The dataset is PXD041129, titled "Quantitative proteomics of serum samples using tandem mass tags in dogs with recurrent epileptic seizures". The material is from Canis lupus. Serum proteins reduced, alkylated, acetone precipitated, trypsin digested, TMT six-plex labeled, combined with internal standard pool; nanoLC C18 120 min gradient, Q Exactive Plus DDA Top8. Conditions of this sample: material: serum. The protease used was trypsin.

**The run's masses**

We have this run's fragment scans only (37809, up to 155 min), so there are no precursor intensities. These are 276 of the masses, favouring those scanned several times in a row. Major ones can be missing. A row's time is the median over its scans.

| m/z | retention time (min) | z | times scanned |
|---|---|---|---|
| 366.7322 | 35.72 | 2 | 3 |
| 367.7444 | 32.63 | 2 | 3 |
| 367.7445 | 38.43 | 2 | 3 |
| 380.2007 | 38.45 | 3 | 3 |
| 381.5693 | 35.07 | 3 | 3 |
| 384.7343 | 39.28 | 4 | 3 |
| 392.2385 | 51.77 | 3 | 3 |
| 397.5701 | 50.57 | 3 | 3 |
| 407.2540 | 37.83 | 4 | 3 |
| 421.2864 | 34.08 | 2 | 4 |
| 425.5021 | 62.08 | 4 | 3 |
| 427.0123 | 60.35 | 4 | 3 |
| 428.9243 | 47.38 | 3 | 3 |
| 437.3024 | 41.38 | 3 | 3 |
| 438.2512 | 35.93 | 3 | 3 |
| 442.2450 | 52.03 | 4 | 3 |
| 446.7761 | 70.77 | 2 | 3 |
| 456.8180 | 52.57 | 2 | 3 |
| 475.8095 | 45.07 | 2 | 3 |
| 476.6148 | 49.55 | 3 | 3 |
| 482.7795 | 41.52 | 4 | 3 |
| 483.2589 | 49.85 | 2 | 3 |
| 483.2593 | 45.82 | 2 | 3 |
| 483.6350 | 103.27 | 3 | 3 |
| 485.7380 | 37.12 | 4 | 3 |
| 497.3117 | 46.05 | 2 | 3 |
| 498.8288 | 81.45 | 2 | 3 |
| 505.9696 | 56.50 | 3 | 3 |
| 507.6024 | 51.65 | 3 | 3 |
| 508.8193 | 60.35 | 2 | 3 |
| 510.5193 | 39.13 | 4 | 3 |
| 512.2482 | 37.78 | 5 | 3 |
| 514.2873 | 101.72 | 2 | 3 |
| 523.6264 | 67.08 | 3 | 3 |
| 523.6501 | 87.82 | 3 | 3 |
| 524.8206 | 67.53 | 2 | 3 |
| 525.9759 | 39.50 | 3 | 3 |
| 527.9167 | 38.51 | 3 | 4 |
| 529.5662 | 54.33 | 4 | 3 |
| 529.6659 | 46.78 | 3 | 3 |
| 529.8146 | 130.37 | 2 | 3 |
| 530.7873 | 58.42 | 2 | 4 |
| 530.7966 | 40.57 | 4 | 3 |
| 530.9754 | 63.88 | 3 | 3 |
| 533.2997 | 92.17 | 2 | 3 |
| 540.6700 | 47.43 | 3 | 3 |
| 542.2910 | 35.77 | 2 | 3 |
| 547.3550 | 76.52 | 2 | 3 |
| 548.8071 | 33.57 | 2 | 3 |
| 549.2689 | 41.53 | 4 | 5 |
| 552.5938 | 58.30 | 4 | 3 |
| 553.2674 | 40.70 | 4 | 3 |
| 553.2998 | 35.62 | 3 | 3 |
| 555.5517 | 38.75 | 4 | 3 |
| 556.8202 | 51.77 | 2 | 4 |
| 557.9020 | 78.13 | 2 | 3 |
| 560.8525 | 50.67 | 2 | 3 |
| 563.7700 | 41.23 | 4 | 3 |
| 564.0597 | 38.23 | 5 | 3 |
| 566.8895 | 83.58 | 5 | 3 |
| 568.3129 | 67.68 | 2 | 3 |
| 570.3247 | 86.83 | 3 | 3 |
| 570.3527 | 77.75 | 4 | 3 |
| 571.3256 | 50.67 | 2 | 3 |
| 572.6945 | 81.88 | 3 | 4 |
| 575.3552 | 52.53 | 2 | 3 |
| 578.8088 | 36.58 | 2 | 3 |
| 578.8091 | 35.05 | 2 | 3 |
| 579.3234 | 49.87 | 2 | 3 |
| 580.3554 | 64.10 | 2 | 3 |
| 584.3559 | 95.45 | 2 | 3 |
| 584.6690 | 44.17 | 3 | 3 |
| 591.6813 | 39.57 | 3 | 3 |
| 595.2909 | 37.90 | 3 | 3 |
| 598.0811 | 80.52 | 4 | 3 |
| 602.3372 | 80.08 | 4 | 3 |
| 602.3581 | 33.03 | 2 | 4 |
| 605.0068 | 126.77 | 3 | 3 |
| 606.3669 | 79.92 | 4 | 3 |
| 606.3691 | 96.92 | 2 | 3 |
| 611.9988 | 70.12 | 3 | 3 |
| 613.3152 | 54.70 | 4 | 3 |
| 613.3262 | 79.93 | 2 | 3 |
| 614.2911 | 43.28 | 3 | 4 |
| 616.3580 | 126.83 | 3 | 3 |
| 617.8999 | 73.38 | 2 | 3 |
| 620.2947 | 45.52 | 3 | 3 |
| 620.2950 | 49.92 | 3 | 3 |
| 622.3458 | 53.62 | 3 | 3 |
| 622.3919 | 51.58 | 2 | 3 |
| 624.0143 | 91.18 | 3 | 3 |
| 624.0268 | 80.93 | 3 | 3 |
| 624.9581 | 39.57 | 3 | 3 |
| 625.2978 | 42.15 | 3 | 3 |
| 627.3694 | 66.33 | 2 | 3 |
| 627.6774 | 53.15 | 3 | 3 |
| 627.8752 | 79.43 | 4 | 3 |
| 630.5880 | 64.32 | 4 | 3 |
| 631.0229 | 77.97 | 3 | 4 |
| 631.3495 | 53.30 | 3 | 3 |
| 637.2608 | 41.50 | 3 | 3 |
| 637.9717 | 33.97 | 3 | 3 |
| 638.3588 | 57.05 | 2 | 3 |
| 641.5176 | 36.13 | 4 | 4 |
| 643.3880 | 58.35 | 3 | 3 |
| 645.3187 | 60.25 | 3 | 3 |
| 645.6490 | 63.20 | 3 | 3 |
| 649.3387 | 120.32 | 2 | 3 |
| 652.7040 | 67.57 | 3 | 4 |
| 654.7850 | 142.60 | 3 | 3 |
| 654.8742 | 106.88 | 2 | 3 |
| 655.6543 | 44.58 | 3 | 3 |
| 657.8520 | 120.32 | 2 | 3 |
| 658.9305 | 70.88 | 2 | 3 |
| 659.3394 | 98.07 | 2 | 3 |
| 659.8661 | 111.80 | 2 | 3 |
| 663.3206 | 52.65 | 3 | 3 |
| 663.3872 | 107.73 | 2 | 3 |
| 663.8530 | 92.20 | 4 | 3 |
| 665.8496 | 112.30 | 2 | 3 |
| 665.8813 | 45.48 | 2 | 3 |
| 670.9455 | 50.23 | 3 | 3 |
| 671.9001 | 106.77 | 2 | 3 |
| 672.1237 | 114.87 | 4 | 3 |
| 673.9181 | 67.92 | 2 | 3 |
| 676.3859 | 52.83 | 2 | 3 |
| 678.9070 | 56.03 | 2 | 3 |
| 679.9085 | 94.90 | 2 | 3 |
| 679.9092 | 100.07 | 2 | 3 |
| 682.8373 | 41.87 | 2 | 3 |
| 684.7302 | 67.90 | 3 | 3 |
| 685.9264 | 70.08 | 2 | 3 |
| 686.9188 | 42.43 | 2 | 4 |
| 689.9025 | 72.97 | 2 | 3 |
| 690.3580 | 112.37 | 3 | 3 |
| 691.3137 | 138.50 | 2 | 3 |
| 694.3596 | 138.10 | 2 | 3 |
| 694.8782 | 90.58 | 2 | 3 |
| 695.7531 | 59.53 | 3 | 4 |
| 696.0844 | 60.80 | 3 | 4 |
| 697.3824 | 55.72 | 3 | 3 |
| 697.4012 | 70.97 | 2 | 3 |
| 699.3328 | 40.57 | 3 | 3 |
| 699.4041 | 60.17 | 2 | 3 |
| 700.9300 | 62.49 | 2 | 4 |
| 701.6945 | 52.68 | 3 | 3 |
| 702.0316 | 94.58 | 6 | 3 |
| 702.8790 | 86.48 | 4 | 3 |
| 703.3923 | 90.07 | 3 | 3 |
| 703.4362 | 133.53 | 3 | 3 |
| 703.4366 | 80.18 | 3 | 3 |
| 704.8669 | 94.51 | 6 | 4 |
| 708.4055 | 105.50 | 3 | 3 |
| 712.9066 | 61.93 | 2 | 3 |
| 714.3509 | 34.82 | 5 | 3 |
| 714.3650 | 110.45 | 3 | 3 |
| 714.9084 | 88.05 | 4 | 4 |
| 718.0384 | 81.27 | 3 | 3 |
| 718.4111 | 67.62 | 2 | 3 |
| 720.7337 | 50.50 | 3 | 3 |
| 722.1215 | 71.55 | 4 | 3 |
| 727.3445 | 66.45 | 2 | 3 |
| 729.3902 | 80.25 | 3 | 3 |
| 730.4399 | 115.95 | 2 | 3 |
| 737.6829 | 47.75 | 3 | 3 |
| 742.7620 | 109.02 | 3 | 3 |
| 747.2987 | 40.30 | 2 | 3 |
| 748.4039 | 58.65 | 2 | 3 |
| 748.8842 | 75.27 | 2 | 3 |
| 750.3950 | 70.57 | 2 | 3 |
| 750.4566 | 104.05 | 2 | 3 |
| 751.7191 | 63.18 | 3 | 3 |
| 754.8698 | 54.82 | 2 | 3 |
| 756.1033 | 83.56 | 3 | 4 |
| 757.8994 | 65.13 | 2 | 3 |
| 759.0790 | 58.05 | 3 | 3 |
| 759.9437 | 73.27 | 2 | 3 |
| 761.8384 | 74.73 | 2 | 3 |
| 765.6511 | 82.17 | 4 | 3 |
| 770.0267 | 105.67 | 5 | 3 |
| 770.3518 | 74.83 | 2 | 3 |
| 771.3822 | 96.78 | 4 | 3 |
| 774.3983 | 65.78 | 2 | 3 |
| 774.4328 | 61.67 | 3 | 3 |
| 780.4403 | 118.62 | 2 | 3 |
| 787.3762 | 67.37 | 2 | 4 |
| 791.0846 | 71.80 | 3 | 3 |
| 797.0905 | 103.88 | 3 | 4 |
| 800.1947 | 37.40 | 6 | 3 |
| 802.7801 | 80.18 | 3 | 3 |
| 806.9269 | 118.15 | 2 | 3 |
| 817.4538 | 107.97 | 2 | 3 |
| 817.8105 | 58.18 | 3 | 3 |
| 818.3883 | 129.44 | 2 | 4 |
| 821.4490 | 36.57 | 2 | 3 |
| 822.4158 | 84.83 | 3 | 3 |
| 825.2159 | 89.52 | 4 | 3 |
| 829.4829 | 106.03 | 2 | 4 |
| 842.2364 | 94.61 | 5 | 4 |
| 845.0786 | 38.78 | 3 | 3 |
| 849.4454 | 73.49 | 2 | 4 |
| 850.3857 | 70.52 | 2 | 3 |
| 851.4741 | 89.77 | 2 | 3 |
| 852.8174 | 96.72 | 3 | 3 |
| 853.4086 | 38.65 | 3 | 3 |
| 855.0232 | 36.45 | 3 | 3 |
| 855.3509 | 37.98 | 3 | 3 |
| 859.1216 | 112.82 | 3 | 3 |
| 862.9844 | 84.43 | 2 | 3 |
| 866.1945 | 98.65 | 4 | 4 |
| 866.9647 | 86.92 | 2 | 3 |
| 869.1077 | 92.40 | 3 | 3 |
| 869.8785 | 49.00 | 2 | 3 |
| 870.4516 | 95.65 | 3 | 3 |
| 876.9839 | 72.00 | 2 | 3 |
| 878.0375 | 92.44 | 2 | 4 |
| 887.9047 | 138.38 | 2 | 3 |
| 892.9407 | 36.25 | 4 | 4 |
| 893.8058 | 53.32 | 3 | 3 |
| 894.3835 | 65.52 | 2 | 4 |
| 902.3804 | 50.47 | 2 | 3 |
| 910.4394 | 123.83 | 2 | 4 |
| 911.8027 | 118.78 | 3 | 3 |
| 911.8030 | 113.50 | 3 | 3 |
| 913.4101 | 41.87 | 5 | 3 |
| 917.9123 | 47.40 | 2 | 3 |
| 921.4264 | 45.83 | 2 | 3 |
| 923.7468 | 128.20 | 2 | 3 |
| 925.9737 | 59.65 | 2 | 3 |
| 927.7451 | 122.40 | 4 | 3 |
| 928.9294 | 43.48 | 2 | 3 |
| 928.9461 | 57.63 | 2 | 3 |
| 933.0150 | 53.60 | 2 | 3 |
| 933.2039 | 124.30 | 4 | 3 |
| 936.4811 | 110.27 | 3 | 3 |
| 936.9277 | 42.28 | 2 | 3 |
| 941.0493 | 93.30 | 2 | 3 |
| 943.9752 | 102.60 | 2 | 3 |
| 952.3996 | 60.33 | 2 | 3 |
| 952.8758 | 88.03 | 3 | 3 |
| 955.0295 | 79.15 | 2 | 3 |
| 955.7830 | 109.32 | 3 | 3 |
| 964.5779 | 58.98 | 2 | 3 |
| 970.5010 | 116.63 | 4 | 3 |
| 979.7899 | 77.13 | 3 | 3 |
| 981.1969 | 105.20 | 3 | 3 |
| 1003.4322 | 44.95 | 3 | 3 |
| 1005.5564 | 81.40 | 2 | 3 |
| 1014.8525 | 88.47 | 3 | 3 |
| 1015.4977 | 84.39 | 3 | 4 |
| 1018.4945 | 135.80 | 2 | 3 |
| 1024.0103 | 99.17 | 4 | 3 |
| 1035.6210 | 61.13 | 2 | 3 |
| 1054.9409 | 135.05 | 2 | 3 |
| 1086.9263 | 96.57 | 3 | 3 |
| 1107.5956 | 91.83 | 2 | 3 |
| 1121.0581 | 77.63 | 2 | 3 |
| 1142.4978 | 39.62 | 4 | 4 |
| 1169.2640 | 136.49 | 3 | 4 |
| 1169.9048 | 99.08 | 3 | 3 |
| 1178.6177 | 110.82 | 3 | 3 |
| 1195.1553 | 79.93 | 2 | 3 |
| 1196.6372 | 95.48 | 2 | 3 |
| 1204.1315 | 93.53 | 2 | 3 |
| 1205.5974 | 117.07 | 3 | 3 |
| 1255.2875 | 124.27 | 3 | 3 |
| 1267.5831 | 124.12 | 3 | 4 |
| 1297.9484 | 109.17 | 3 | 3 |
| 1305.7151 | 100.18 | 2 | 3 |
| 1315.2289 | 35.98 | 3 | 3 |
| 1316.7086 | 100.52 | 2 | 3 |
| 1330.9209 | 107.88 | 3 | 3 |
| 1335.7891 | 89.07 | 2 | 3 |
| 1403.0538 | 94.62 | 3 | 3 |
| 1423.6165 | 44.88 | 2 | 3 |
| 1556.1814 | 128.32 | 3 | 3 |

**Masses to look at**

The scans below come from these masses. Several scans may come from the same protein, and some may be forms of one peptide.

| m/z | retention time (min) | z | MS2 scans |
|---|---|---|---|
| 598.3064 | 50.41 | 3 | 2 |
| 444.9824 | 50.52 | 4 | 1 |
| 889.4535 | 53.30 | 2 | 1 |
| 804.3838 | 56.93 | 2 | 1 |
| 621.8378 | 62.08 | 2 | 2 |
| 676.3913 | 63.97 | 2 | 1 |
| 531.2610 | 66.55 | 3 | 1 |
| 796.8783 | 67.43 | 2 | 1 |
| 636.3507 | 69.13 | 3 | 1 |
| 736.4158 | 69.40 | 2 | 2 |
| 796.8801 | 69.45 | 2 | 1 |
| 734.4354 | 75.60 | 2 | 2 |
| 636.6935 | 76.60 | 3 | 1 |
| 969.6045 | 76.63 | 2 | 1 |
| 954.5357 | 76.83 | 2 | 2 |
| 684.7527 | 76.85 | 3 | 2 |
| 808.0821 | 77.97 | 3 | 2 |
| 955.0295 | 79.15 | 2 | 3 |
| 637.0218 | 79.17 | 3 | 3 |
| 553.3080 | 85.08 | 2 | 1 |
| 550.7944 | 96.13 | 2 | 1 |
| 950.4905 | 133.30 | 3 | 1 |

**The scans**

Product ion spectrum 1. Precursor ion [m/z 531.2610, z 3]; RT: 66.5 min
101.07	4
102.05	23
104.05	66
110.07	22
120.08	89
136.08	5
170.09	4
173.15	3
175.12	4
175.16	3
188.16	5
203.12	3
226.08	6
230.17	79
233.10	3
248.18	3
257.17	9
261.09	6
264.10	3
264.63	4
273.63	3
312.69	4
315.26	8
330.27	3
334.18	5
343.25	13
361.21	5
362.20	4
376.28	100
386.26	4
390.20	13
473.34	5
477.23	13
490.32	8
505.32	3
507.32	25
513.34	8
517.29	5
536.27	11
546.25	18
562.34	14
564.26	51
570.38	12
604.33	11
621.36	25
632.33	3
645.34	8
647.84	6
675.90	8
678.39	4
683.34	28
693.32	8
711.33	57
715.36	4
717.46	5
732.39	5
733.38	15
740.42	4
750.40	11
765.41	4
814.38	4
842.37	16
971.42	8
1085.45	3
Peak labels: 376.28 [y1 +K(+229.16)], 507.32 [y2 +M], 621.36 [y3 +N], 750.40 [y4 +E], 390.20 [b1 +(+229.16)-C(+57.02)], 477.23 [b2 +S], 564.26 [b3 +S], 711.33 [b4 +F], 842.37 [b5 +M], 971.42 [b6 +E], 604.33 [y3-17], 732.39 [y4-18], 733.38 [y4-17], 546.25 [b3-18], 693.32 [b4-18], 362.20 [a1], 536.27 [a3], 683.34 [a4], 814.38 [a5], 233.10 [int(ME-28)], 261.09 [int(ME)], 102.05 [Imm-E], 104.05 [Imm-M], 120.08 [Imm-F], 230.17 [whole tag]
Putative peptide: (+229.16)-C(+57.02)SSFMENMK(+229.16) (almost certain, 99%)
Protein: Serotransferrin (INHCA, A0A8C0TKF4)

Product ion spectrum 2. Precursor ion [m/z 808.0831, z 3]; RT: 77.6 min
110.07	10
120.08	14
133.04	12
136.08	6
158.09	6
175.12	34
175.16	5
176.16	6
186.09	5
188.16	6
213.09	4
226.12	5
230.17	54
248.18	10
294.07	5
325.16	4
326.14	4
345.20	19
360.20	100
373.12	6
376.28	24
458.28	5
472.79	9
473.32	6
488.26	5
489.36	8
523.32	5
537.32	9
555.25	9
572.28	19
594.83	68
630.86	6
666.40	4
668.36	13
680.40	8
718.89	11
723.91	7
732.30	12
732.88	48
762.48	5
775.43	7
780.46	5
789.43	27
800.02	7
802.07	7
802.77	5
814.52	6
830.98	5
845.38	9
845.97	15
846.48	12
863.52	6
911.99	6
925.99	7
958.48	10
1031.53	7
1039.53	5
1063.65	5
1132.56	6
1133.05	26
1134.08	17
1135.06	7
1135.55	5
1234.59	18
Peak labels: 175.12 [y1 +R], 360.20 [y3 +GQ], 572.28 [y5 +PD], 958.48 [y8 +LLC(+57.02)], 1234.59 [y10 +FE], 1039.53 [y15^2], 345.20 [b1 +(+229.16)-D], 458.28 [b2 +L], 472.79 [b4^2 +K(+229.16)E], 537.32 [b5^2 +E], 594.83 [b6^2 +D], 668.36 [b7^2 +F], 732.88 [b8^2 +E], 789.43 [b9^2 +L], 845.97 [b10^2 +L], 925.99 [b11^2 +C(+57.02)], 158.09 [y1-17], 555.25 [y5-17], 802.07 [parent-18^3], 186.09 [int(GQ)], 213.09 [int(PD)], 373.12 [int(C(+57.02)PD)], 120.08 [Imm-F], 133.04 [Imm-C(cam)], 230.17 [whole tag]
Putative peptide: (+229.16)-DLK(+229.16)EEDFELLC(+57.02)PDGQR (almost certain, 99%)
Protein: a variant or close relative of Serotransferrin (INHCA, A0A8C0TKF4)

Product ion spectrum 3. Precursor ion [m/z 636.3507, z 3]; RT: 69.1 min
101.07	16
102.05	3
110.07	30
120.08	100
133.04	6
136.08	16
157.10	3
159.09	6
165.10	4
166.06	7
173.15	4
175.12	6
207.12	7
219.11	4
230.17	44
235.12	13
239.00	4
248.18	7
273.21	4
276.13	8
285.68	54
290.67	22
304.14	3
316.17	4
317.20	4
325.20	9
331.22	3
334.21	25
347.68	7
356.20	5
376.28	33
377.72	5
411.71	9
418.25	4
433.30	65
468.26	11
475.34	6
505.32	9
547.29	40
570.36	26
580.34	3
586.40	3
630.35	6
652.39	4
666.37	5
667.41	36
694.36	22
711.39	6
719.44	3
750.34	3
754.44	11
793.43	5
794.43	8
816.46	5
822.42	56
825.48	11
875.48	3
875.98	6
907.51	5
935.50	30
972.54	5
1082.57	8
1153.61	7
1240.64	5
Peak labels: 376.28 [y1 +K(+229.16)], 433.30 [y2 +G], 570.36 [y3 +H], 285.68 [y3^2], 667.41 [y4 +P], 334.21 [y4^2], 754.44 [y5 +S], 377.72 [y5^2], 825.48 [y6 +A], 972.54 [y7 +F], 317.20 [b1 +(+229.16)-S], 418.25 [b2 +T], 547.29 [b3 +E], 694.36 [b4 +F], 822.42 [b5 +Q], 935.50 [b6 +L], 1082.57 [b7 +F], 1153.61 [b8 +A], 1240.64 [b9 +S], 666.37 [a4], 794.43 [a5], 907.51 [a6], 630.35 [parent-18^3], 207.12 [int(PH-28)], 219.11 [int(FA)], 235.12 [int(PH)], 276.13 [int(FQ)], 101.07 [Imm-Q], 102.05 [Imm-E], 110.07 [Imm-H], 120.08 [Imm-F], 230.17 [whole tag]
Putative peptide: (+229.16)-STEFQLFASPHGK(+229.16) (almost certain, 99%)
Protein: a variant or close relative of Serotransferrin (INHCA, A0A8C0TKF4)

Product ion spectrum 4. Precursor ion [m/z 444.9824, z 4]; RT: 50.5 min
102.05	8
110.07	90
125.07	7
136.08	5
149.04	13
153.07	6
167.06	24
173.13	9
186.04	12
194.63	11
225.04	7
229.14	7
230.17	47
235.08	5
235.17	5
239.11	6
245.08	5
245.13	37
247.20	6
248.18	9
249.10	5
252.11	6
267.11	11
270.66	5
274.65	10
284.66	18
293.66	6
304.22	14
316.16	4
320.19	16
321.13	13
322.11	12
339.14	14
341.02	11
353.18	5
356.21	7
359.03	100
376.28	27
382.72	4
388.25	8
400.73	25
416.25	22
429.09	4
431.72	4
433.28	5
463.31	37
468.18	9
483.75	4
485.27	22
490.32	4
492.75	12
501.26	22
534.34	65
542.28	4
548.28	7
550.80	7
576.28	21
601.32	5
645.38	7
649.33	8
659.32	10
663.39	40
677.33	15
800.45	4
Peak labels: 376.28 [y1 +K(+229.16)], 463.31 [y2 +S], 534.34 [y3 +A], 663.39 [y4 +E], 800.45 [y5 +H], 400.73 [y5^2], 501.26 [y7^2 +SN], 550.80 [y8^2 +V], 601.32 [y9^2 +T], 416.25 [b1 +(+229.16)-W], 576.28 [b2 +C(+57.02)], 677.33 [b3 +T], 645.38 [y4-18], 492.75 [y7-17^2], 542.28 [y8-17^2], 659.32 [b3-18], 388.25 [a1], 548.28 [a2], 649.33 [a3], 239.11 [int(HE-28)], 249.10 [int(HE-18)], 252.11 [int(NH)], 267.11 [int(HE)], 321.13 [int(SNH-18)], 339.14 [int(SNH)], 468.18 [int(SNHE)], 102.05 [Imm-E], 110.07 [Imm-H], 230.17 [whole tag]
Putative peptide: (+229.16)-WC(+57.02)TVSNHEASK(+229.16) (almost certain, 99%)
Protein: Serotransferrin (INHCA, A0A8C0TKF4)

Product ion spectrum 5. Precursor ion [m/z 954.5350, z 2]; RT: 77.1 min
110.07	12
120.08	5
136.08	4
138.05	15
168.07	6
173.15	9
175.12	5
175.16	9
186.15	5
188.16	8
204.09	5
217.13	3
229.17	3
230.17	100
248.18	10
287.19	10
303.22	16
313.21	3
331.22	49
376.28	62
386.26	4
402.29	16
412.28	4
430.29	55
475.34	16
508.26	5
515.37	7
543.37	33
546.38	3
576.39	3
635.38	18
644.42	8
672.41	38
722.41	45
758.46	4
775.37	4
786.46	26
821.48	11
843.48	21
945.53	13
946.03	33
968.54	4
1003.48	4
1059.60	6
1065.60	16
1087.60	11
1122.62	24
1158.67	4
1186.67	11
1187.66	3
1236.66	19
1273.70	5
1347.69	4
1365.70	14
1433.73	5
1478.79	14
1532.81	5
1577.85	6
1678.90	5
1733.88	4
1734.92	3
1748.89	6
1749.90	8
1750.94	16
Peak labels: 376.28 [y1 +K(+229.16)], 475.34 [y2 +V], 635.38 [y3 +C(+57.02)], 722.41 [y4 +S], 821.48 [y5 +V], 968.54 [y6 +F], 1065.60 [y7 +P], 1122.62 [y8 +G], 1236.66 [y9 +N], 1365.70 [y10 +E], 1478.79 [y11 +L], 1577.85 [y12 +V], 331.22 [b1 +(+229.16)-T], 430.29 [b2 +V], 543.37 [b3 +L], 672.41 [b4 +E], 786.46 [b5 +N], 843.48 [b6 +G], 1087.60 [b8 +PF], 1186.67 [b9 +V], 1273.70 [b10 +S], 1433.73 [b11 +C(+57.02)], 1532.81 [b12 +V], 1347.69 [y10-18], 412.28 [b2-18], 303.22 [a1], 402.29 [a2], 515.37 [a3], 644.42 [a4], 758.46 [a5], 1059.60 [a8], 1158.67 [a9], 945.53 [parent-18^2], 946.03 [parent-17^2], 120.08 [Imm-F], 230.17 [whole tag]
Putative peptide: (+229.16)-TVLENGPFVSC(+57.02)VK(+229.16) (almost certain, 99%)
Protein: Serotransferrin (INHCA, A0A8C0TKF4)

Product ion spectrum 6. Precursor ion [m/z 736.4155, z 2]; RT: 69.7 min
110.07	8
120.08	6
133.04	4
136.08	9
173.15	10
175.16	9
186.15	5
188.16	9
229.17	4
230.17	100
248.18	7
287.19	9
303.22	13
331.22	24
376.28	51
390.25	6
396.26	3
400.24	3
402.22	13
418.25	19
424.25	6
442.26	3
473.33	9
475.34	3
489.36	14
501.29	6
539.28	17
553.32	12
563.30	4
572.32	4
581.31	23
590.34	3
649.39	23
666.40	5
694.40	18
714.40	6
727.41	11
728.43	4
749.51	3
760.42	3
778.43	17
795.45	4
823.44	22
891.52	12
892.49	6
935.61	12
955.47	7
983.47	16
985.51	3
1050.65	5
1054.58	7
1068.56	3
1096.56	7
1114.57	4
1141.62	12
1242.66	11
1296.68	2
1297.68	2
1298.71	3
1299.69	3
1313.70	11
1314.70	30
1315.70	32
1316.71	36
Peak labels: 376.28 [y1 +K(+229.16)], 489.36 [y2 +I], 649.39 [y3 +C(+57.02)], 778.43 [y4 +E], 891.52 [y5 +L], 1054.58 [y6 +Y], 1141.62 [y7 +S], 331.22 [b1 +(+229.16)-T], 418.25 [b2 +S], 581.31 [b3 +Y], 694.40 [b4 +L], 823.44 [b5 +E], 983.47 [b6 +C(+57.02)], 1096.56 [b7 +I], 760.42 [y4-18], 400.24 [b2-18], 563.30 [b3-18], 303.22 [a1], 390.25 [a2], 553.32 [a3], 666.40 [a4], 795.45 [a5], 955.47 [a6], 1068.56 [a7], 727.41 [parent-18^2], 133.04 [Imm-C(cam)], 136.08 [Imm-Y], 230.17 [whole tag]
Putative peptide: (+229.16)-TSYLEC(+57.02)IK(+229.16) (almost certain, 99%)
Protein: Serotransferrin (INHCA, A0A8C0TKF4)

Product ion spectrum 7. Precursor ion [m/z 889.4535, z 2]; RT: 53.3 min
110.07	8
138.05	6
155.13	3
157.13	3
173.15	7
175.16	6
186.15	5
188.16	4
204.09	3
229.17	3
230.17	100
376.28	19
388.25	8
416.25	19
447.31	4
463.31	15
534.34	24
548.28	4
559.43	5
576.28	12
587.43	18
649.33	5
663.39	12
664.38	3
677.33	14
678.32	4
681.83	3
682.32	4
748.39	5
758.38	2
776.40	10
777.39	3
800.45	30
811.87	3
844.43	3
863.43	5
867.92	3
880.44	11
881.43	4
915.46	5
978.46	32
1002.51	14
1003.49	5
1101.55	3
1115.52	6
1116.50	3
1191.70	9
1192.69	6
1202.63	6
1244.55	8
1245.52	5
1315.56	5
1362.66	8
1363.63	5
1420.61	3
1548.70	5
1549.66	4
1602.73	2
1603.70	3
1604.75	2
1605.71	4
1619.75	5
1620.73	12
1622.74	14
Against scan 4, this peptide measures about 0.99 Da heavier. Shared peaks include scan 4's b1, b2, b3, y1, y2, y3, y4 and y5.
Peak labels: 376.28 [y1 +K(+229.16)], 463.31 [y2 +S], 534.34 [y3 +A], 663.39 [y4 +E], 800.45 [y5 +H], 1002.51 [y7 +SN(+0.98)], 1202.63 [y9 +TV], 1362.66 [y10 +C(+57.02)], 681.83 [y10^2], 416.25 [b1 +(+229.16)-W], 576.28 [b2 +C(+57.02)], 677.33 [b3 +T], 776.40 [b4 +V], 863.43 [b5 +S], 978.46 [b6 +N(+0.98)], 1115.52 [b7 +H], 1244.55 [b8 +E], 758.38 [b4-18], 388.25 [a1], 548.28 [a2], 649.33 [a3], 880.44 [parent-18^2], 110.07 [Imm-H], 230.17 [whole tag]
Putative peptide: (+229.16)-WC(+57.02)TVSN(+0.98)HEASK(+229.16) (almost certain, 99%)
Protein: Serotransferrin (INHCA, A0A8C0TKF4)

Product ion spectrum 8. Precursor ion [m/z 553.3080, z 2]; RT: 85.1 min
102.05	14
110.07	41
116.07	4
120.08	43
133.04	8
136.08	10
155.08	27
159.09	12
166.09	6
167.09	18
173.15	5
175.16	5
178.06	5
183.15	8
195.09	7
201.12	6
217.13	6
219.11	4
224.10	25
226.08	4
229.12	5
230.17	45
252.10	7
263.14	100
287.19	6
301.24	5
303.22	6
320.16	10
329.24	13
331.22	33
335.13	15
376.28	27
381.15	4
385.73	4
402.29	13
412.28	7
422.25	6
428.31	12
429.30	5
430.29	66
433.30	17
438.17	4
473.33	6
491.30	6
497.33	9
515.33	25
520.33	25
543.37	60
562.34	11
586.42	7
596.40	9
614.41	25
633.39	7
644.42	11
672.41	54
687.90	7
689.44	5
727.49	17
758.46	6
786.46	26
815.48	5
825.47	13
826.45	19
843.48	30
Against scan 5, this peptide measures about 802.45 Da lighter. Recurring here: that scan's b1, b2, b3, b4, b5 and b6. Moved by the same mass: scan 5's y6 to 166.09 (y1 here), y7 to 263.14 (y2 here), y8 to 320.16 (y3 here).
Peak labels: 166.09 [y1 +F], 263.14 [y2 +P], 320.16 [y3 +G], 331.22 [b1 +(+229.16)-T], 430.29 [b2 +V], 543.37 [b3 +L], 672.41 [b4 +E], 786.46 [b5 +N], 843.48 [b6 +G], 412.28 [b2-18], 825.47 [b6-18], 826.45 [b6-17], 303.22 [a1], 402.29 [a2], 644.42 [a4], 758.46 [a5], 155.08 [int(GP)], 102.05 [Imm-E], 120.08 [Imm-F], 230.17 [whole tag]
Putative peptide: (+229.16)-TVLENGPF (almost certain, 99%)
Protein: Serotransferrin (INHCA, A0A8C0TKF4)

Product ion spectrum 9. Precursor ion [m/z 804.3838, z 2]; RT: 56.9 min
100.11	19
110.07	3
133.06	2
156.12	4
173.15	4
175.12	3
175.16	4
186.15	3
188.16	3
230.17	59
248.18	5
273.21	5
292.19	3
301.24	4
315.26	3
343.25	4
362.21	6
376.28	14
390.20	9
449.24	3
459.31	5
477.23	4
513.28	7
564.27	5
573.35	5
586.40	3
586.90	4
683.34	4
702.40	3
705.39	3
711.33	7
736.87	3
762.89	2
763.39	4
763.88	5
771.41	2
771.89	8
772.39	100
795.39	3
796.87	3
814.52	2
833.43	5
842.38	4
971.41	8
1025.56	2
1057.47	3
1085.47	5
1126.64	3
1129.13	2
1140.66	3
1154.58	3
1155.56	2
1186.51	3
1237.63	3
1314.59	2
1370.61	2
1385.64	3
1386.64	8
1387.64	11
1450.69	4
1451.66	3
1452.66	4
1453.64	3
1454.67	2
Relative to scan 1, the neutral mass is about 15.99 Da heavier. Shared peaks include that scan's b1, b2, b3, b4, b5, b6 and y1.
Peak labels: 376.28 [y1 +K(+229.16)], 390.20 [b1 +(+229.16)-C(+57.02)], 477.23 [b2 +S], 564.27 [b3 +S], 711.33 [b4 +F], 842.38 [b5 +M], 971.41 [b6 +E], 1085.47 [b7 +N], 459.31 [y2-64], 573.35 [y3-64], 702.40 [y4-64], 362.21 [a1], 449.24 [a2], 683.34 [a4], 1057.47 [a7], 772.39 [parent-64^2], 795.39 [parent-18^2], 230.17 [whole tag]
Putative peptide: (+229.16)-C(+57.02)SSFMENM(+15.99)K(+229.16) (almost certain, 99%)
Protein: Serotransferrin (INHCA, A0A8C0TKF4)

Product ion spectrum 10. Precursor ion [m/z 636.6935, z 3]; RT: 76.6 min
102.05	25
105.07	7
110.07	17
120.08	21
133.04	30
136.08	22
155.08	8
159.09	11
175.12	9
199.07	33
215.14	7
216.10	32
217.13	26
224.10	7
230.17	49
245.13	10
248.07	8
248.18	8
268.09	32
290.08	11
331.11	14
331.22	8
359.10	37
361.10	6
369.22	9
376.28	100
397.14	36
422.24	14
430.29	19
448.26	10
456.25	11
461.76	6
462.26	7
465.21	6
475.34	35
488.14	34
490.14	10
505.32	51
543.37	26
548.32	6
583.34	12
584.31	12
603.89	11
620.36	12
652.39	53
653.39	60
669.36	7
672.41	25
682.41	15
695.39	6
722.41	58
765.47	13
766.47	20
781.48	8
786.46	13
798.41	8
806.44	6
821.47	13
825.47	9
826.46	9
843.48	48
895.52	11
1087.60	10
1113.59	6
Same neutral mass as scan 5, in a different charge state and at about the same time. The peaks in common include that scan's b4, b5, b6, b8, y1, y2, y4 and y5.
Peak labels: 376.28 [y1 +K(+229.16)], 475.34 [y2 +V], 722.41 [y4 +SC(+57.02)], 821.47 [y5 +V], 331.22 [b1 +(+229.16)-T], 430.29 [b2 +V], 543.37 [b3 +L], 672.41 [b4 +E], 786.46 [b5 +N], 843.48 [b6 +G], 1087.60 [b8 +PF], 825.47 [b6-18], 102.05 [Imm-E], 120.08 [Imm-F], 133.04 [Imm-C(cam)], 230.17 [whole tag]
Putative peptide: (+229.16)-TVLENGPFVSC(+57.02)VK(+229.16) (almost certain, 99%)
Protein: Serotransferrin (INHCA, A0A8C0TKF4)

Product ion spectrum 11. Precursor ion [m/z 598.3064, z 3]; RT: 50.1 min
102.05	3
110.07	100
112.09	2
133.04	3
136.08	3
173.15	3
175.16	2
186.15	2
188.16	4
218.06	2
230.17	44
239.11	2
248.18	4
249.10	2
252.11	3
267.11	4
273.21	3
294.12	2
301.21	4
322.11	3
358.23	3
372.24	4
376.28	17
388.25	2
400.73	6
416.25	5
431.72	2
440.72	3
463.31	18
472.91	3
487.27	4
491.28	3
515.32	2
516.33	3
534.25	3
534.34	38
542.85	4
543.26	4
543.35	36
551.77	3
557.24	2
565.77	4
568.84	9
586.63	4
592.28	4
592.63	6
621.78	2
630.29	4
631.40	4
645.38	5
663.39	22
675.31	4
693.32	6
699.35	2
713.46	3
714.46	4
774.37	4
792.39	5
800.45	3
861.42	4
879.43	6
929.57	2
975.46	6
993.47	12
Compared with scan 4, this peptide measures about 16.00 Da heavier. Shared peaks include scan 4's y1, y2, y3, y4, y5 and y5^2. Shifted by that mass: that scan's b2 to 592.28, b3 to 693.32.
Peak labels: 376.28 [y1 +K(+229.16)], 463.31 [y2 +S], 534.34 [y3 +A], 663.39 [y4 +E], 800.45 [y5 +H], 400.73 [y5^2], 592.28 [b2 +(+229.16)-W(+15.99)C(+57.02)], 693.32 [b3 +T], 792.39 [b4 +V], 879.43 [b5 +S], 993.47 [b6 +N], 565.77 [b7^2 +H], 630.29 [b8^2 +E], 645.38 [y4-18], 675.31 [b3-18], 774.37 [b4-18], 861.42 [b5-18], 975.46 [b6-18], 621.78 [b8-17^2], 592.63 [parent-17^3], 239.11 [int(HE-28)], 249.10 [int(HE-18)], 252.11 [int(NH)], 267.11 [int(HE)], 102.05 [Imm-E], 110.07 [Imm-H], 133.04 [Imm-C(cam)], 230.17 [whole tag]
Putative peptide: (+229.16)-W(+15.99)C(+57.02)TVSNHEASK(+229.16) (more likely than not, 70%)
Protein: Serotransferrin (INHCA, A0A8C0TKF4), if the peptide is right

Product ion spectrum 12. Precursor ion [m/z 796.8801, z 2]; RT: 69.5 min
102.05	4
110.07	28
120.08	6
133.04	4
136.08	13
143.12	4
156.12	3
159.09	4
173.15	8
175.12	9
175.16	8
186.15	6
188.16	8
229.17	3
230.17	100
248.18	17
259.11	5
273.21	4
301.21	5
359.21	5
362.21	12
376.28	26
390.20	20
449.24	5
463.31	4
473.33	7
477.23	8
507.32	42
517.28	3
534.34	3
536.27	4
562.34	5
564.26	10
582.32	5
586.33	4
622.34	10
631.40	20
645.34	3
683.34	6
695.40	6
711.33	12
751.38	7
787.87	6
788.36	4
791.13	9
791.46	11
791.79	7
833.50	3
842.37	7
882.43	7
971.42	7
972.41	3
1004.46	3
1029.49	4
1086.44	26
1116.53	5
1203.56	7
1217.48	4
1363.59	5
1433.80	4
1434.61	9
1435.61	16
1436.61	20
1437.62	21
Against scan 1, the neutral mass is about 0.98 Da heavier. Shared peaks include scan 1's b1, b2, b3, b4, b5, b6, y1 and y2. Shifted by that mass: scan 1's y3 to 622.34, y4 to 751.38.
Peak labels: 376.28 [y1 +K(+229.16)], 507.32 [y2 +M], 622.34 [y3 +N(+0.98)], 751.38 [y4 +E], 882.43 [y5 +M], 1029.49 [y6 +F], 1116.53 [y7 +S], 1203.56 [y8 +S], 390.20 [b1 +(+229.16)-C(+57.02)], 477.23 [b2 +S], 564.26 [b3 +S], 711.33 [b4 +F], 842.37 [b5 +M], 971.42 [b6 +E], 1086.44 [b7 +N(+0.98)], 1217.48 [b8 +M], 362.21 [a1], 449.24 [a2], 536.27 [a3], 683.34 [a4], 787.87 [parent-18^2], 788.36 [parent-17^2], 102.05 [Imm-E], 120.08 [Imm-F], 133.04 [Imm-C(cam)], 230.17 [whole tag]
Putative peptide: (+229.16)-C(+57.02)SSFMEN(+0.98)MK(+229.16) (almost certain, 99%)
Protein: Serotransferrin (INHCA, A0A8C0TKF4)

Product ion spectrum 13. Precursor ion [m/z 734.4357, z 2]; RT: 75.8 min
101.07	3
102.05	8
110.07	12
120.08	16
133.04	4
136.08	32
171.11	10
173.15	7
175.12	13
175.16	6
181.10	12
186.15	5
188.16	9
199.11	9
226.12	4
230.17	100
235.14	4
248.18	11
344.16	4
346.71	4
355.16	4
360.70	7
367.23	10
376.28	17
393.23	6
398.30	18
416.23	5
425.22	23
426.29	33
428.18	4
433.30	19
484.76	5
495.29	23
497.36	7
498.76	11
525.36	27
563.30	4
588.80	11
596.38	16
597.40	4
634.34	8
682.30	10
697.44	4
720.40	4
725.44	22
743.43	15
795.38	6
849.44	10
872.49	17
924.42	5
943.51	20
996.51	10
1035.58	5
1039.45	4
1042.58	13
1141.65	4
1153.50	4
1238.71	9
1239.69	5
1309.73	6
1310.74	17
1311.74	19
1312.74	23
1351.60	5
Peak labels: 376.28 [y1 +K(+229.16)], 433.30 [y2 +G], 743.43 [y4 +FY], 943.51 [y6 +AE], 1042.58 [y7 +V], 1141.65 [y8 +V], 426.29 [b2 +(+229.16)-PV], 525.36 [b3 +V], 725.44 [b5 +AE], 1035.58 [b7 +FY], 398.30 [a2], 497.36 [a3], 697.44 [a5], 102.05 [Imm-E], 120.08 [Imm-F], 136.08 [Imm-Y], 230.17 [whole tag]
Putative peptide: (+229.16)-PVVAEFYGK(+229.16) (almost certain, 99%)
Protein: Serotransferrin (INHCA, A0A8C0TKF4)

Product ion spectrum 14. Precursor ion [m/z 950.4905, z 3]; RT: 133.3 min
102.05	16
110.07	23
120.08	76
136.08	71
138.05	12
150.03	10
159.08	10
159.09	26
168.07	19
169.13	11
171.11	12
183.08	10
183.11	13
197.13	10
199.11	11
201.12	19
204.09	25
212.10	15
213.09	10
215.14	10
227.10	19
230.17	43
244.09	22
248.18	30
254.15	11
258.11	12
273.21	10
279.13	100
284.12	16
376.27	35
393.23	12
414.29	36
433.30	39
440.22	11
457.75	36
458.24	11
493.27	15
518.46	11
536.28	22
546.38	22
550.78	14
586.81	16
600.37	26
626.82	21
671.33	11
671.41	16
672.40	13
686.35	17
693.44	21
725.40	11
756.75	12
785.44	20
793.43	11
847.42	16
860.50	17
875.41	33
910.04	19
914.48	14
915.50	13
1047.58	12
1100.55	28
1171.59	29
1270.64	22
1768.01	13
Peak labels: 279.13 [y2 +PY], 414.29 [b2 +(+229.16)-AI], 600.37 [b3 +W], 671.41 [b4 +A], 785.44 [b5 +N], 914.48 [b6 +E], 1100.55 [b8 +AD], 1171.59 [b9 +A], 1270.64 [b10 +V], 273.21 [a1], 244.09 [int(DAG)], 102.05 [Imm-E], 120.08 [Imm-F], 136.08 [Imm-Y], 159.09 [Imm-W], 230.17 [whole tag]
Putative peptide: (+229.16)-AIWANEADAVTLDAGLVFEAGLNPY (highly likely, 90%)
Protein: Serotransferrin (INHCA, A0A8C0TKF4)

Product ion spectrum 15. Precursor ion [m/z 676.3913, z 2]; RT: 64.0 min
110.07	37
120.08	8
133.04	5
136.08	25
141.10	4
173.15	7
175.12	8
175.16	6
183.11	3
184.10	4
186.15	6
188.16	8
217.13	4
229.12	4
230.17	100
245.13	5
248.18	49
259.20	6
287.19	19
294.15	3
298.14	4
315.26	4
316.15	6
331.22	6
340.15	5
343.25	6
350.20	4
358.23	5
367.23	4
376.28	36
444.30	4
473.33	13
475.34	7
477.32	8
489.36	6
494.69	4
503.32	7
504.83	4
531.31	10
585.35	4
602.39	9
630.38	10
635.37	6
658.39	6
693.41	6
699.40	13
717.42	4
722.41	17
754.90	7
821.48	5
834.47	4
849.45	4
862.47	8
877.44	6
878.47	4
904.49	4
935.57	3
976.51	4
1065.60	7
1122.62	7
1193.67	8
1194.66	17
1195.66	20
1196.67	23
Against scan 5, the neutral mass is about 556.29 Da lighter. Shared peaks include that scan's y1, y2, y3, y4, y5 and y7. Moved by the same mass: scan 5's b6 to 287.19 (b1 here), b8 to 531.31 (b3 here), b9 to 630.38 (b4 here), b10 to 717.42 (b5 here), b11 to 877.44 (b6 here).
Peak labels: 376.28 [y1 +K(+229.16)], 475.34 [y2 +V], 635.37 [y3 +C(+57.02)], 722.41 [y4 +S], 821.48 [y5 +V], 1065.60 [y7 +PF], 287.19 [b1 +(+229.16)-G], 531.31 [b3 +PF], 630.38 [b4 +V], 717.42 [b5 +S], 877.44 [b6 +C(+57.02)], 976.51 [b7 +V], 699.40 [b5-18], 259.20 [a1], 503.32 [a3], 602.39 [a4], 849.45 [a6], 120.08 [Imm-F], 133.04 [Imm-C(cam)], 230.17 [whole tag]
Putative peptide: (+229.16)-GPFVSC(+57.02)VK(+229.16) (almost certain, 99%)
Protein: Serotransferrin (INHCA, A0A8C0TKF4)

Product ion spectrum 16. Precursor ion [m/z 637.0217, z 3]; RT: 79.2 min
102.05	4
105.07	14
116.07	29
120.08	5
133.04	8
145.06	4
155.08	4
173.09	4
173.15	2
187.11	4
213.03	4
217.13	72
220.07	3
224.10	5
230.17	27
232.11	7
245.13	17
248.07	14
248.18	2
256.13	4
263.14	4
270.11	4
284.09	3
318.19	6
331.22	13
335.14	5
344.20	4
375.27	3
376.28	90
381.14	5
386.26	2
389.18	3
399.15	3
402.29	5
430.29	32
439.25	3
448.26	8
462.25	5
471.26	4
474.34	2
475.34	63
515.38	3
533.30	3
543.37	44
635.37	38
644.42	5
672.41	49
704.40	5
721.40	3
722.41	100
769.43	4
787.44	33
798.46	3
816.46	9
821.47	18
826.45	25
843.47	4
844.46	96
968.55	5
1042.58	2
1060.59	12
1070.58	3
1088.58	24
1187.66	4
Compared with scan 10, the neutral mass is about 0.98 Da heavier. The peaks in common include scan 10's b1, b2, b3, b4, y1, y2, y4 and y5. Shifted by that mass: scan 10's b5 to 787.44, b6 to 844.46, b8 to 1088.58.
Peak labels: 376.28 [y1 +K(+229.16)], 475.34 [y2 +V], 635.37 [y3 +C(+57.02)], 318.19 [y3^2], 722.41 [y4 +S], 821.47 [y5 +V], 968.55 [y6 +F], 533.30 [y7^2 +P], 331.22 [b1 +(+229.16)-T], 430.29 [b2 +V], 543.37 [b3 +L], 672.41 [b4 +E], 787.44 [b5 +N(+0.98)], 844.46 [b6 +G], 1088.58 [b8 +PF], 704.40 [y4-18], 769.43 [b5-18], 826.45 [b6-18], 1070.58 [b8-18], 402.29 [a2], 515.38 [a3], 644.42 [a4], 816.46 [a6], 1060.59 [a8], 155.08 [int(GP)], 187.11 [int(VS)], 217.13 [int(PF-28)], 220.07 [int(SC(+57.02)-28)], 245.13 [int(PF)], 248.07 [int(SC(+57.02))], 270.11 [int(N(+0.98)GP)], 344.20 [int(PFV)], 399.15 [int(EN(+0.98)GP)], 102.05 [Imm-E], 120.08 [Imm-F], 133.04 [Imm-C(cam)], 230.17 [whole tag]
Putative peptide: (+229.16)-TVLEN(+0.98)GPFVSC(+57.02)VK(+229.16) (almost certain, 99%)
Protein: Serotransferrin (INHCA, A0A8C0TKF4)

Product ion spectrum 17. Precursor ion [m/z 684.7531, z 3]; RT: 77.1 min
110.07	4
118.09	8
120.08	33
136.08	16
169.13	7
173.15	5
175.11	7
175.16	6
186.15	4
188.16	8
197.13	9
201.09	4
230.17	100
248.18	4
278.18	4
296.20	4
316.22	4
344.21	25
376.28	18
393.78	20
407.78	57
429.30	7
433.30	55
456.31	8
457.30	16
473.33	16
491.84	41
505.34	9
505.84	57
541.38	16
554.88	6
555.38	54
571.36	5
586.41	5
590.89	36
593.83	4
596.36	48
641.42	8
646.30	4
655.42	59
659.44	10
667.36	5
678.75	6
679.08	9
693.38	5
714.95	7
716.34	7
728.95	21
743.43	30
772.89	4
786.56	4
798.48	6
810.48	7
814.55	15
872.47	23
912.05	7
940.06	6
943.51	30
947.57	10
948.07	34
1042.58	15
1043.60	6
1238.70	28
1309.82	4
Against scan 13, the neutral mass is about 584.38 Da heavier. Shared peaks include that scan's y1, y2, y4, y6 and y7. Shifted by that mass: scan 13's b5 to 1309.82 (b8 here).
Peak labels: 376.28 [y1 +K(+229.16)], 433.30 [y2 +G], 596.36 [y3 +Y], 743.43 [y4 +F], 872.47 [y5 +E], 943.51 [y6 +A], 1042.58 [y7 +V], 1238.70 [y9 +PV], 798.48 [y10^2 +K(+229.16)], 344.21 [b1 +(+229.16)-N], 457.30 [b2 +L], 814.55 [b3 +K(+229.16)], 407.78 [b3^2], 456.31 [b4^2 +P], 505.84 [b5^2 +V], 555.38 [b6^2 +V], 590.89 [b7^2 +A], 1309.82 [b8 +E], 655.42 [b8^2], 728.95 [b9^2 +F], 810.48 [b10^2 +Y], 316.22 [a1], 429.30 [a2], 786.56 [a3], 678.75 [parent-18^3], 679.08 [parent-17^3], 169.13 [int(PV-28)], 197.13 [int(PV)], 201.09 [int(AE)], 296.20 [int(PVV)], 120.08 [Imm-F], 136.08 [Imm-Y], 230.17 [whole tag]
Putative peptide: (+229.16)-NLK(+229.16)PVVAEFYGK(+229.16) (almost certain, 99%)
Protein: Serotransferrin (INHCA, A0A8C0TKF4)

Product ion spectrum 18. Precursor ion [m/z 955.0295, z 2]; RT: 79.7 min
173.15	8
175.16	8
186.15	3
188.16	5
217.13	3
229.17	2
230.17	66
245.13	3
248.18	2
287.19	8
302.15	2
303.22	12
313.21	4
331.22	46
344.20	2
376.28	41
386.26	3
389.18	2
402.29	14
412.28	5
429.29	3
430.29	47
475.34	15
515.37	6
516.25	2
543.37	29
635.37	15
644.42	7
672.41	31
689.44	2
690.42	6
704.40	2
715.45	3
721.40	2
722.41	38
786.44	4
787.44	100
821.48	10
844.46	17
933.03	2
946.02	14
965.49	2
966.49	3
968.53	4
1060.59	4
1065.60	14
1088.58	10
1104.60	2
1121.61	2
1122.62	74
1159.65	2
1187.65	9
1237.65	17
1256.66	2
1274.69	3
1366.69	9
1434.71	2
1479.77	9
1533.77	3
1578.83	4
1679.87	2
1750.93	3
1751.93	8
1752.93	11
Same neutral mass as scan 16, at another charge. The peaks in common include that scan's b5, b6, b8, y1, y2, y3, y4 and y5.
Peak labels: 376.28 [y1 +K(+229.16)], 475.34 [y2 +V], 635.37 [y3 +C(+57.02)], 722.41 [y4 +S], 821.48 [y5 +V], 1065.60 [y7 +PF], 1122.62 [y8 +G], 1237.65 [y9 +N(+0.98)], 1366.69 [y10 +E], 1479.77 [y11 +L], 1578.83 [y12 +V], 331.22 [b1 +(+229.16)-T], 430.29 [b2 +V], 543.37 [b3 +L], 672.41 [b4 +E], 787.44 [b5 +N(+0.98)], 844.46 [b6 +G], 1088.58 [b8 +PF], 1187.65 [b9 +V], 1274.69 [b10 +S], 1434.71 [b11 +C(+57.02)], 704.40 [y4-18], 1104.60 [y8-18], 412.28 [b2-18], 303.22 [a1], 402.29 [a2], 515.37 [a3], 644.42 [a4], 1060.59 [a8], 1159.65 [a9], 946.02 [parent-18^2], 217.13 [int(PF-28)], 245.13 [int(PF)], 302.15 [int(GPF)], 344.20 [int(PFV)], 230.17 [whole tag]
Putative peptide: (+229.16)-TVLEN(+0.98)GPFVSC(+57.02)VK(+229.16) (almost certain, 99%)
Protein: Serotransferrin (INHCA, A0A8C0TKF4)

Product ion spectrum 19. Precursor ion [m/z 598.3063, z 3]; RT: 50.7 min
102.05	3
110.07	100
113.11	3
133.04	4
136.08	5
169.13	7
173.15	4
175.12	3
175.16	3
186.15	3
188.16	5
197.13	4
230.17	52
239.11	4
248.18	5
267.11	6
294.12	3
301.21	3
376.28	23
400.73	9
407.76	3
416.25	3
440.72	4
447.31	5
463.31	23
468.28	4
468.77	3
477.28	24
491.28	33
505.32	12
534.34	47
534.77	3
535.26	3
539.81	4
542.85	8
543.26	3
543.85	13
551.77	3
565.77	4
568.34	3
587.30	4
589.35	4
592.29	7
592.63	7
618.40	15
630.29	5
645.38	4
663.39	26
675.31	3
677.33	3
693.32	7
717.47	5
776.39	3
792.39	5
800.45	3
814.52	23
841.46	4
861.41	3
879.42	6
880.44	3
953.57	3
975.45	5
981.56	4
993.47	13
Against scan 4, the neutral mass is about 16.00 Da heavier. Recurring here: that scan's y1, y2, y3, y4, y5 and y5^2. Moved by the same mass: scan 4's b3 to 693.32.
Peak labels: 376.28 [y1 +K(+229.16)], 463.31 [y2 +S], 534.34 [y3 +A], 663.39 [y4 +E], 800.45 [y5 +H], 400.73 [y5^2], 693.32 [b3 +(+229.16)-W(+15.99)C(+57.02)T], 792.39 [b4 +V], 879.42 [b5 +S], 993.47 [b6 +N], 565.77 [b7^2 +H], 630.29 [b8^2 +E], 645.38 [y4-18], 675.31 [b3-18], 861.41 [b5-18], 975.45 [b6-18], 592.63 [parent-17^3], 239.11 [int(HE-28)], 267.11 [int(HE)], 102.05 [Imm-E], 110.07 [Imm-H], 133.04 [Imm-C(cam)], 230.17 [whole tag]
Putative peptide: (+229.16)-W(+15.99)C(+57.02)TVSNHEASK(+229.16) (more likely than not, 70%)
Protein: Serotransferrin (INHCA, A0A8C0TKF4), if the peptide is right

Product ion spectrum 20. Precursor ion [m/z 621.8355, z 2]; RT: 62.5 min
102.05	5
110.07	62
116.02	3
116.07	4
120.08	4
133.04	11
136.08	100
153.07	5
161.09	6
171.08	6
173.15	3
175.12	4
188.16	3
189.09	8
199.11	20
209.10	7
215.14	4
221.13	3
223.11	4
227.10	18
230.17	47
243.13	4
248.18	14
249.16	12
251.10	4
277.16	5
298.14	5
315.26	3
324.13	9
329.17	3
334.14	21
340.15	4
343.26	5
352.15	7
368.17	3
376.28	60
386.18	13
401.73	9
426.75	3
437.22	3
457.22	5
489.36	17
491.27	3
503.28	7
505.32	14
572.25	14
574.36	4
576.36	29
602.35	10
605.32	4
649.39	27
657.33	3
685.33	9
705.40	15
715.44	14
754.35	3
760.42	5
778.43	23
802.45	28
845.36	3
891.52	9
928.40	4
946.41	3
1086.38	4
Compared with scan 6, this peptide measures about 229.16 Da lighter. Shared peaks include that scan's y1, y2, y3, y4 and y5. Shifted by that mass: scan 6's b2 to 189.09, b3 to 352.15.
Peak labels: 376.28 [y1 +K(+229.16)], 489.36 [y2 +I], 649.39 [y3 +C(+57.02)], 778.43 [y4 +E], 891.52 [y5 +L], 189.09 [b2 +TS], 352.15 [b3 +Y], 760.42 [y4-18], 171.08 [b2-18], 334.14 [b3-18], 161.09 [a2], 102.05 [Imm-E], 133.04 [Imm-C(cam)], 136.08 [Imm-Y], 230.17 [whole tag]
Putative peptide: TSYLEC(+57.02)IK(+229.16) (almost certain, 99%)
Protein: Serotransferrin (INHCA, A0A8C0TKF4)

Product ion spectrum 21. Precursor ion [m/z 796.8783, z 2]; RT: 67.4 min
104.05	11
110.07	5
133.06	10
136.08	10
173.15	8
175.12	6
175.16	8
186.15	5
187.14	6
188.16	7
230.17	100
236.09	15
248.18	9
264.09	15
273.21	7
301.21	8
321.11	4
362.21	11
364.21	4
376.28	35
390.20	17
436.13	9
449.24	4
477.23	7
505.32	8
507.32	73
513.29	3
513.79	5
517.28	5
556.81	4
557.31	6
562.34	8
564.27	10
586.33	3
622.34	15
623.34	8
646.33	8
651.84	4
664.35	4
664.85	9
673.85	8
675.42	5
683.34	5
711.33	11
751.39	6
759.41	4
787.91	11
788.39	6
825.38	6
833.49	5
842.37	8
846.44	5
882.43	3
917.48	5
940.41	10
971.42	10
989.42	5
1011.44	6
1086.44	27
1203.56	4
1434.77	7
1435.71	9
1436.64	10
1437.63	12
Same precursor as scan 12, but 2 min earlier. Shared peaks include scan 12's b6, b7, y1, y2, y3, y4, y5 and y8.
Peak labels: 376.28 [y1 +K(+229.16)], 507.32 [y2 +M], 622.34 [y3 +N(+0.98)], 751.39 [y4 +E], 882.43 [y5 +M], 1203.56 [y8 +SSF], 390.20 [b1 +(+229.16)-C(+57.02)], 477.23 [b2 +S], 564.27 [b3 +S], 711.33 [b4 +F], 842.37 [b5 +M], 971.42 [b6 +E], 1086.44 [b7 +N(+0.98)], 362.21 [a1], 449.24 [a2], 683.34 [a4], 104.05 [Imm-M], 230.17 [whole tag]
Putative peptide: (+229.16)-C(+57.02)SSFMEN(+0.98)MK(+229.16) (almost certain, 99%)
Protein: Serotransferrin (INHCA, A0A8C0TKF4)

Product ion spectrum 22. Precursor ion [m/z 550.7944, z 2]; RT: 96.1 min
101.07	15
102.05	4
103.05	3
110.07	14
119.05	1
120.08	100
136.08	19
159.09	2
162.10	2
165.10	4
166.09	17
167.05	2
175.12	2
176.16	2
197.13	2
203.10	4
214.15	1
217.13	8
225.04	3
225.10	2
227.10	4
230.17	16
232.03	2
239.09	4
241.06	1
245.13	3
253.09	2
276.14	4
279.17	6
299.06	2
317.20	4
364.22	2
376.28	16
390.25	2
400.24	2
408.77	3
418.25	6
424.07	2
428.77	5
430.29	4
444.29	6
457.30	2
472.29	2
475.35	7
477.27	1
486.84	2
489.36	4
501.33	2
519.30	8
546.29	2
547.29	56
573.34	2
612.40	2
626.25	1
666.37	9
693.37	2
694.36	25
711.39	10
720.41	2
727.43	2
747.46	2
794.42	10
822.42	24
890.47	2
Against scan 3, this peptide measures about 806.46 Da lighter. Shared peaks include scan 3's b1, b2, b3, b4 and b5. Moved by the same mass: scan 3's y7 to 166.09 (y1 here).
Peak labels: 166.09 [y1 +F], 279.17 [y2 +L], 317.20 [b1 +(+229.16)-S], 418.25 [b2 +T], 547.29 [b3 +E], 694.36 [b4 +F], 822.42 [b5 +Q], 400.24 [b2-18], 390.25 [a2], 519.30 [a3], 666.37 [a4], 794.42 [a5], 276.14 [int(FQ)], 101.07 [Imm-Q], 102.05 [Imm-E], 120.08 [Imm-F], 230.17 [whole tag]
Putative peptide: (+229.16)-STEFQLF (almost certain, 98%)
Protein: a variant or close relative of Serotransferrin (INHCA, A0A8C0TKF4)

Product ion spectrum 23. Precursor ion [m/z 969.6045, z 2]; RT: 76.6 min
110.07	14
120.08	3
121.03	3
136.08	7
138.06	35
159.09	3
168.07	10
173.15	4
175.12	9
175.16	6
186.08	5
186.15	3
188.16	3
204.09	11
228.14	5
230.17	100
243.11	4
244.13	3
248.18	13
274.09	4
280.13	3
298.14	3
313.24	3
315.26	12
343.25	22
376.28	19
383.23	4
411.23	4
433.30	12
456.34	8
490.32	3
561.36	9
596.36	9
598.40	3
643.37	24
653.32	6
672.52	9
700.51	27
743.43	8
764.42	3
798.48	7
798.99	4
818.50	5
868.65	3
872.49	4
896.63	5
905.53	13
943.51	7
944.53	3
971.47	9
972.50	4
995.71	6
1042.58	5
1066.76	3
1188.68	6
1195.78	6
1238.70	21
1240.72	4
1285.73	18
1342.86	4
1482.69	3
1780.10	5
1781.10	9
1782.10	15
Against scan 17, the neutral mass is about 114.04 Da lighter. The peaks in common include scan 17's y1, y2, y3, y4, y6, y7, y9 and y10^2. Moved by the same mass, divided by the ion's charge: scan 17's b2 to 343.25 (b1 here), b3 to 700.51 (b2 here), b8 to 1195.78 (b7 here), b8^2 to 598.40 (b7^2 here).
Peak labels: 376.28 [y1 +K(+229.16)], 433.30 [y2 +G], 596.36 [y3 +Y], 743.43 [y4 +F], 943.51 [y6 +AE], 1042.58 [y7 +V], 1238.70 [y9 +PV], 798.48 [y10^2 +K(+229.16)], 343.25 [b1 +(+229.16)-L], 700.51 [b2 +K(+229.16)], 896.63 [b4 +PV], 995.71 [b5 +V], 1195.78 [b7 +AE], 598.40 [b7^2], 1342.86 [b8 +F], 315.26 [a1], 672.52 [a2], 120.08 [Imm-F], 136.08 [Imm-Y], 230.17 [whole tag]
Putative peptide: (+229.16)-LK(+229.16)PVVAEFYGK(+229.16) (almost certain, 99%)
Protein: Serotransferrin (INHCA, A0A8C0TKF4)

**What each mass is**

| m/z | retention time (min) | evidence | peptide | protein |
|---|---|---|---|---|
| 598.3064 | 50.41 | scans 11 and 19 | (+229.16)-W(+15.99)C(+57.02)TVSNHEASK(+229.16) (uncertain) | INHCA, if the peptide is right |
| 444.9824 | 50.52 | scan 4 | (+229.16)-WC(+57.02)TVSNHEASK(+229.16) | INHCA |
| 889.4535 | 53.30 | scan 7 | (+229.16)-WC(+57.02)TVSN(+0.98)HEASK(+229.16) | INHCA |
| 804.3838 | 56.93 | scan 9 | (+229.16)-C(+57.02)SSFMENM(+15.99)K(+229.16) | INHCA |
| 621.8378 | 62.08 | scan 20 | TSYLEC(+57.02)IK(+229.16) | INHCA |
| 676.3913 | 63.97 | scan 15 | (+229.16)-GPFVSC(+57.02)VK(+229.16) | INHCA |
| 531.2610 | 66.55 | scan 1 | (+229.16)-C(+57.02)SSFMENMK(+229.16) | INHCA |
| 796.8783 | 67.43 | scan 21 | (+229.16)-C(+57.02)SSFMEN(+0.98)MK(+229.16) | INHCA |
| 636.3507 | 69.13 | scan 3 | (+229.16)-STEFQLFASPHGK(+229.16) | a variant or close relative of INHCA |
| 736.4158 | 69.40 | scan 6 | (+229.16)-TSYLEC(+57.02)IK(+229.16) | INHCA |
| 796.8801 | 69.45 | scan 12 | (+229.16)-C(+57.02)SSFMEN(+0.98)MK(+229.16) | INHCA |
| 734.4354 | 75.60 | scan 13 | (+229.16)-PVVAEFYGK(+229.16) | INHCA |
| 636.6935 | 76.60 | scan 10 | (+229.16)-TVLENGPFVSC(+57.02)VK(+229.16) | INHCA |
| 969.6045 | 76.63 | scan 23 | (+229.16)-LK(+229.16)PVVAEFYGK(+229.16) | INHCA |
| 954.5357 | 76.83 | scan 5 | (+229.16)-TVLENGPFVSC(+57.02)VK(+229.16) | INHCA |
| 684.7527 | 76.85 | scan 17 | (+229.16)-NLK(+229.16)PVVAEFYGK(+229.16) | INHCA |
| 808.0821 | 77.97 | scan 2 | (+229.16)-DLK(+229.16)EEDFELLC(+57.02)PDGQR | a variant or close relative of INHCA |
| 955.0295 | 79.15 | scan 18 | (+229.16)-TVLEN(+0.98)GPFVSC(+57.02)VK(+229.16) | INHCA |
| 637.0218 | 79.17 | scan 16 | (+229.16)-TVLEN(+0.98)GPFVSC(+57.02)VK(+229.16) | INHCA |
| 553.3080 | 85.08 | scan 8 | (+229.16)-TVLENGPF | INHCA |
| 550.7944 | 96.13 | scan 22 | (+229.16)-STEFQLF | a variant or close relative of INHCA |
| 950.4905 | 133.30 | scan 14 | (+229.16)-AIWANEADAVTLDAGLVFEAGLNPY | INHCA |

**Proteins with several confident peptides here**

- Scans 1, 2, 3, 4, 5, 6, 7, 8, 9, 10, 12, 13, 14, 15, 16, 17, 18, 20, 21, 22 and 23: 13 peptides of Serotransferrin (INHCA, A0A8C0TKF4) or of its close relatives. Scans 11 and 19 may belong here too.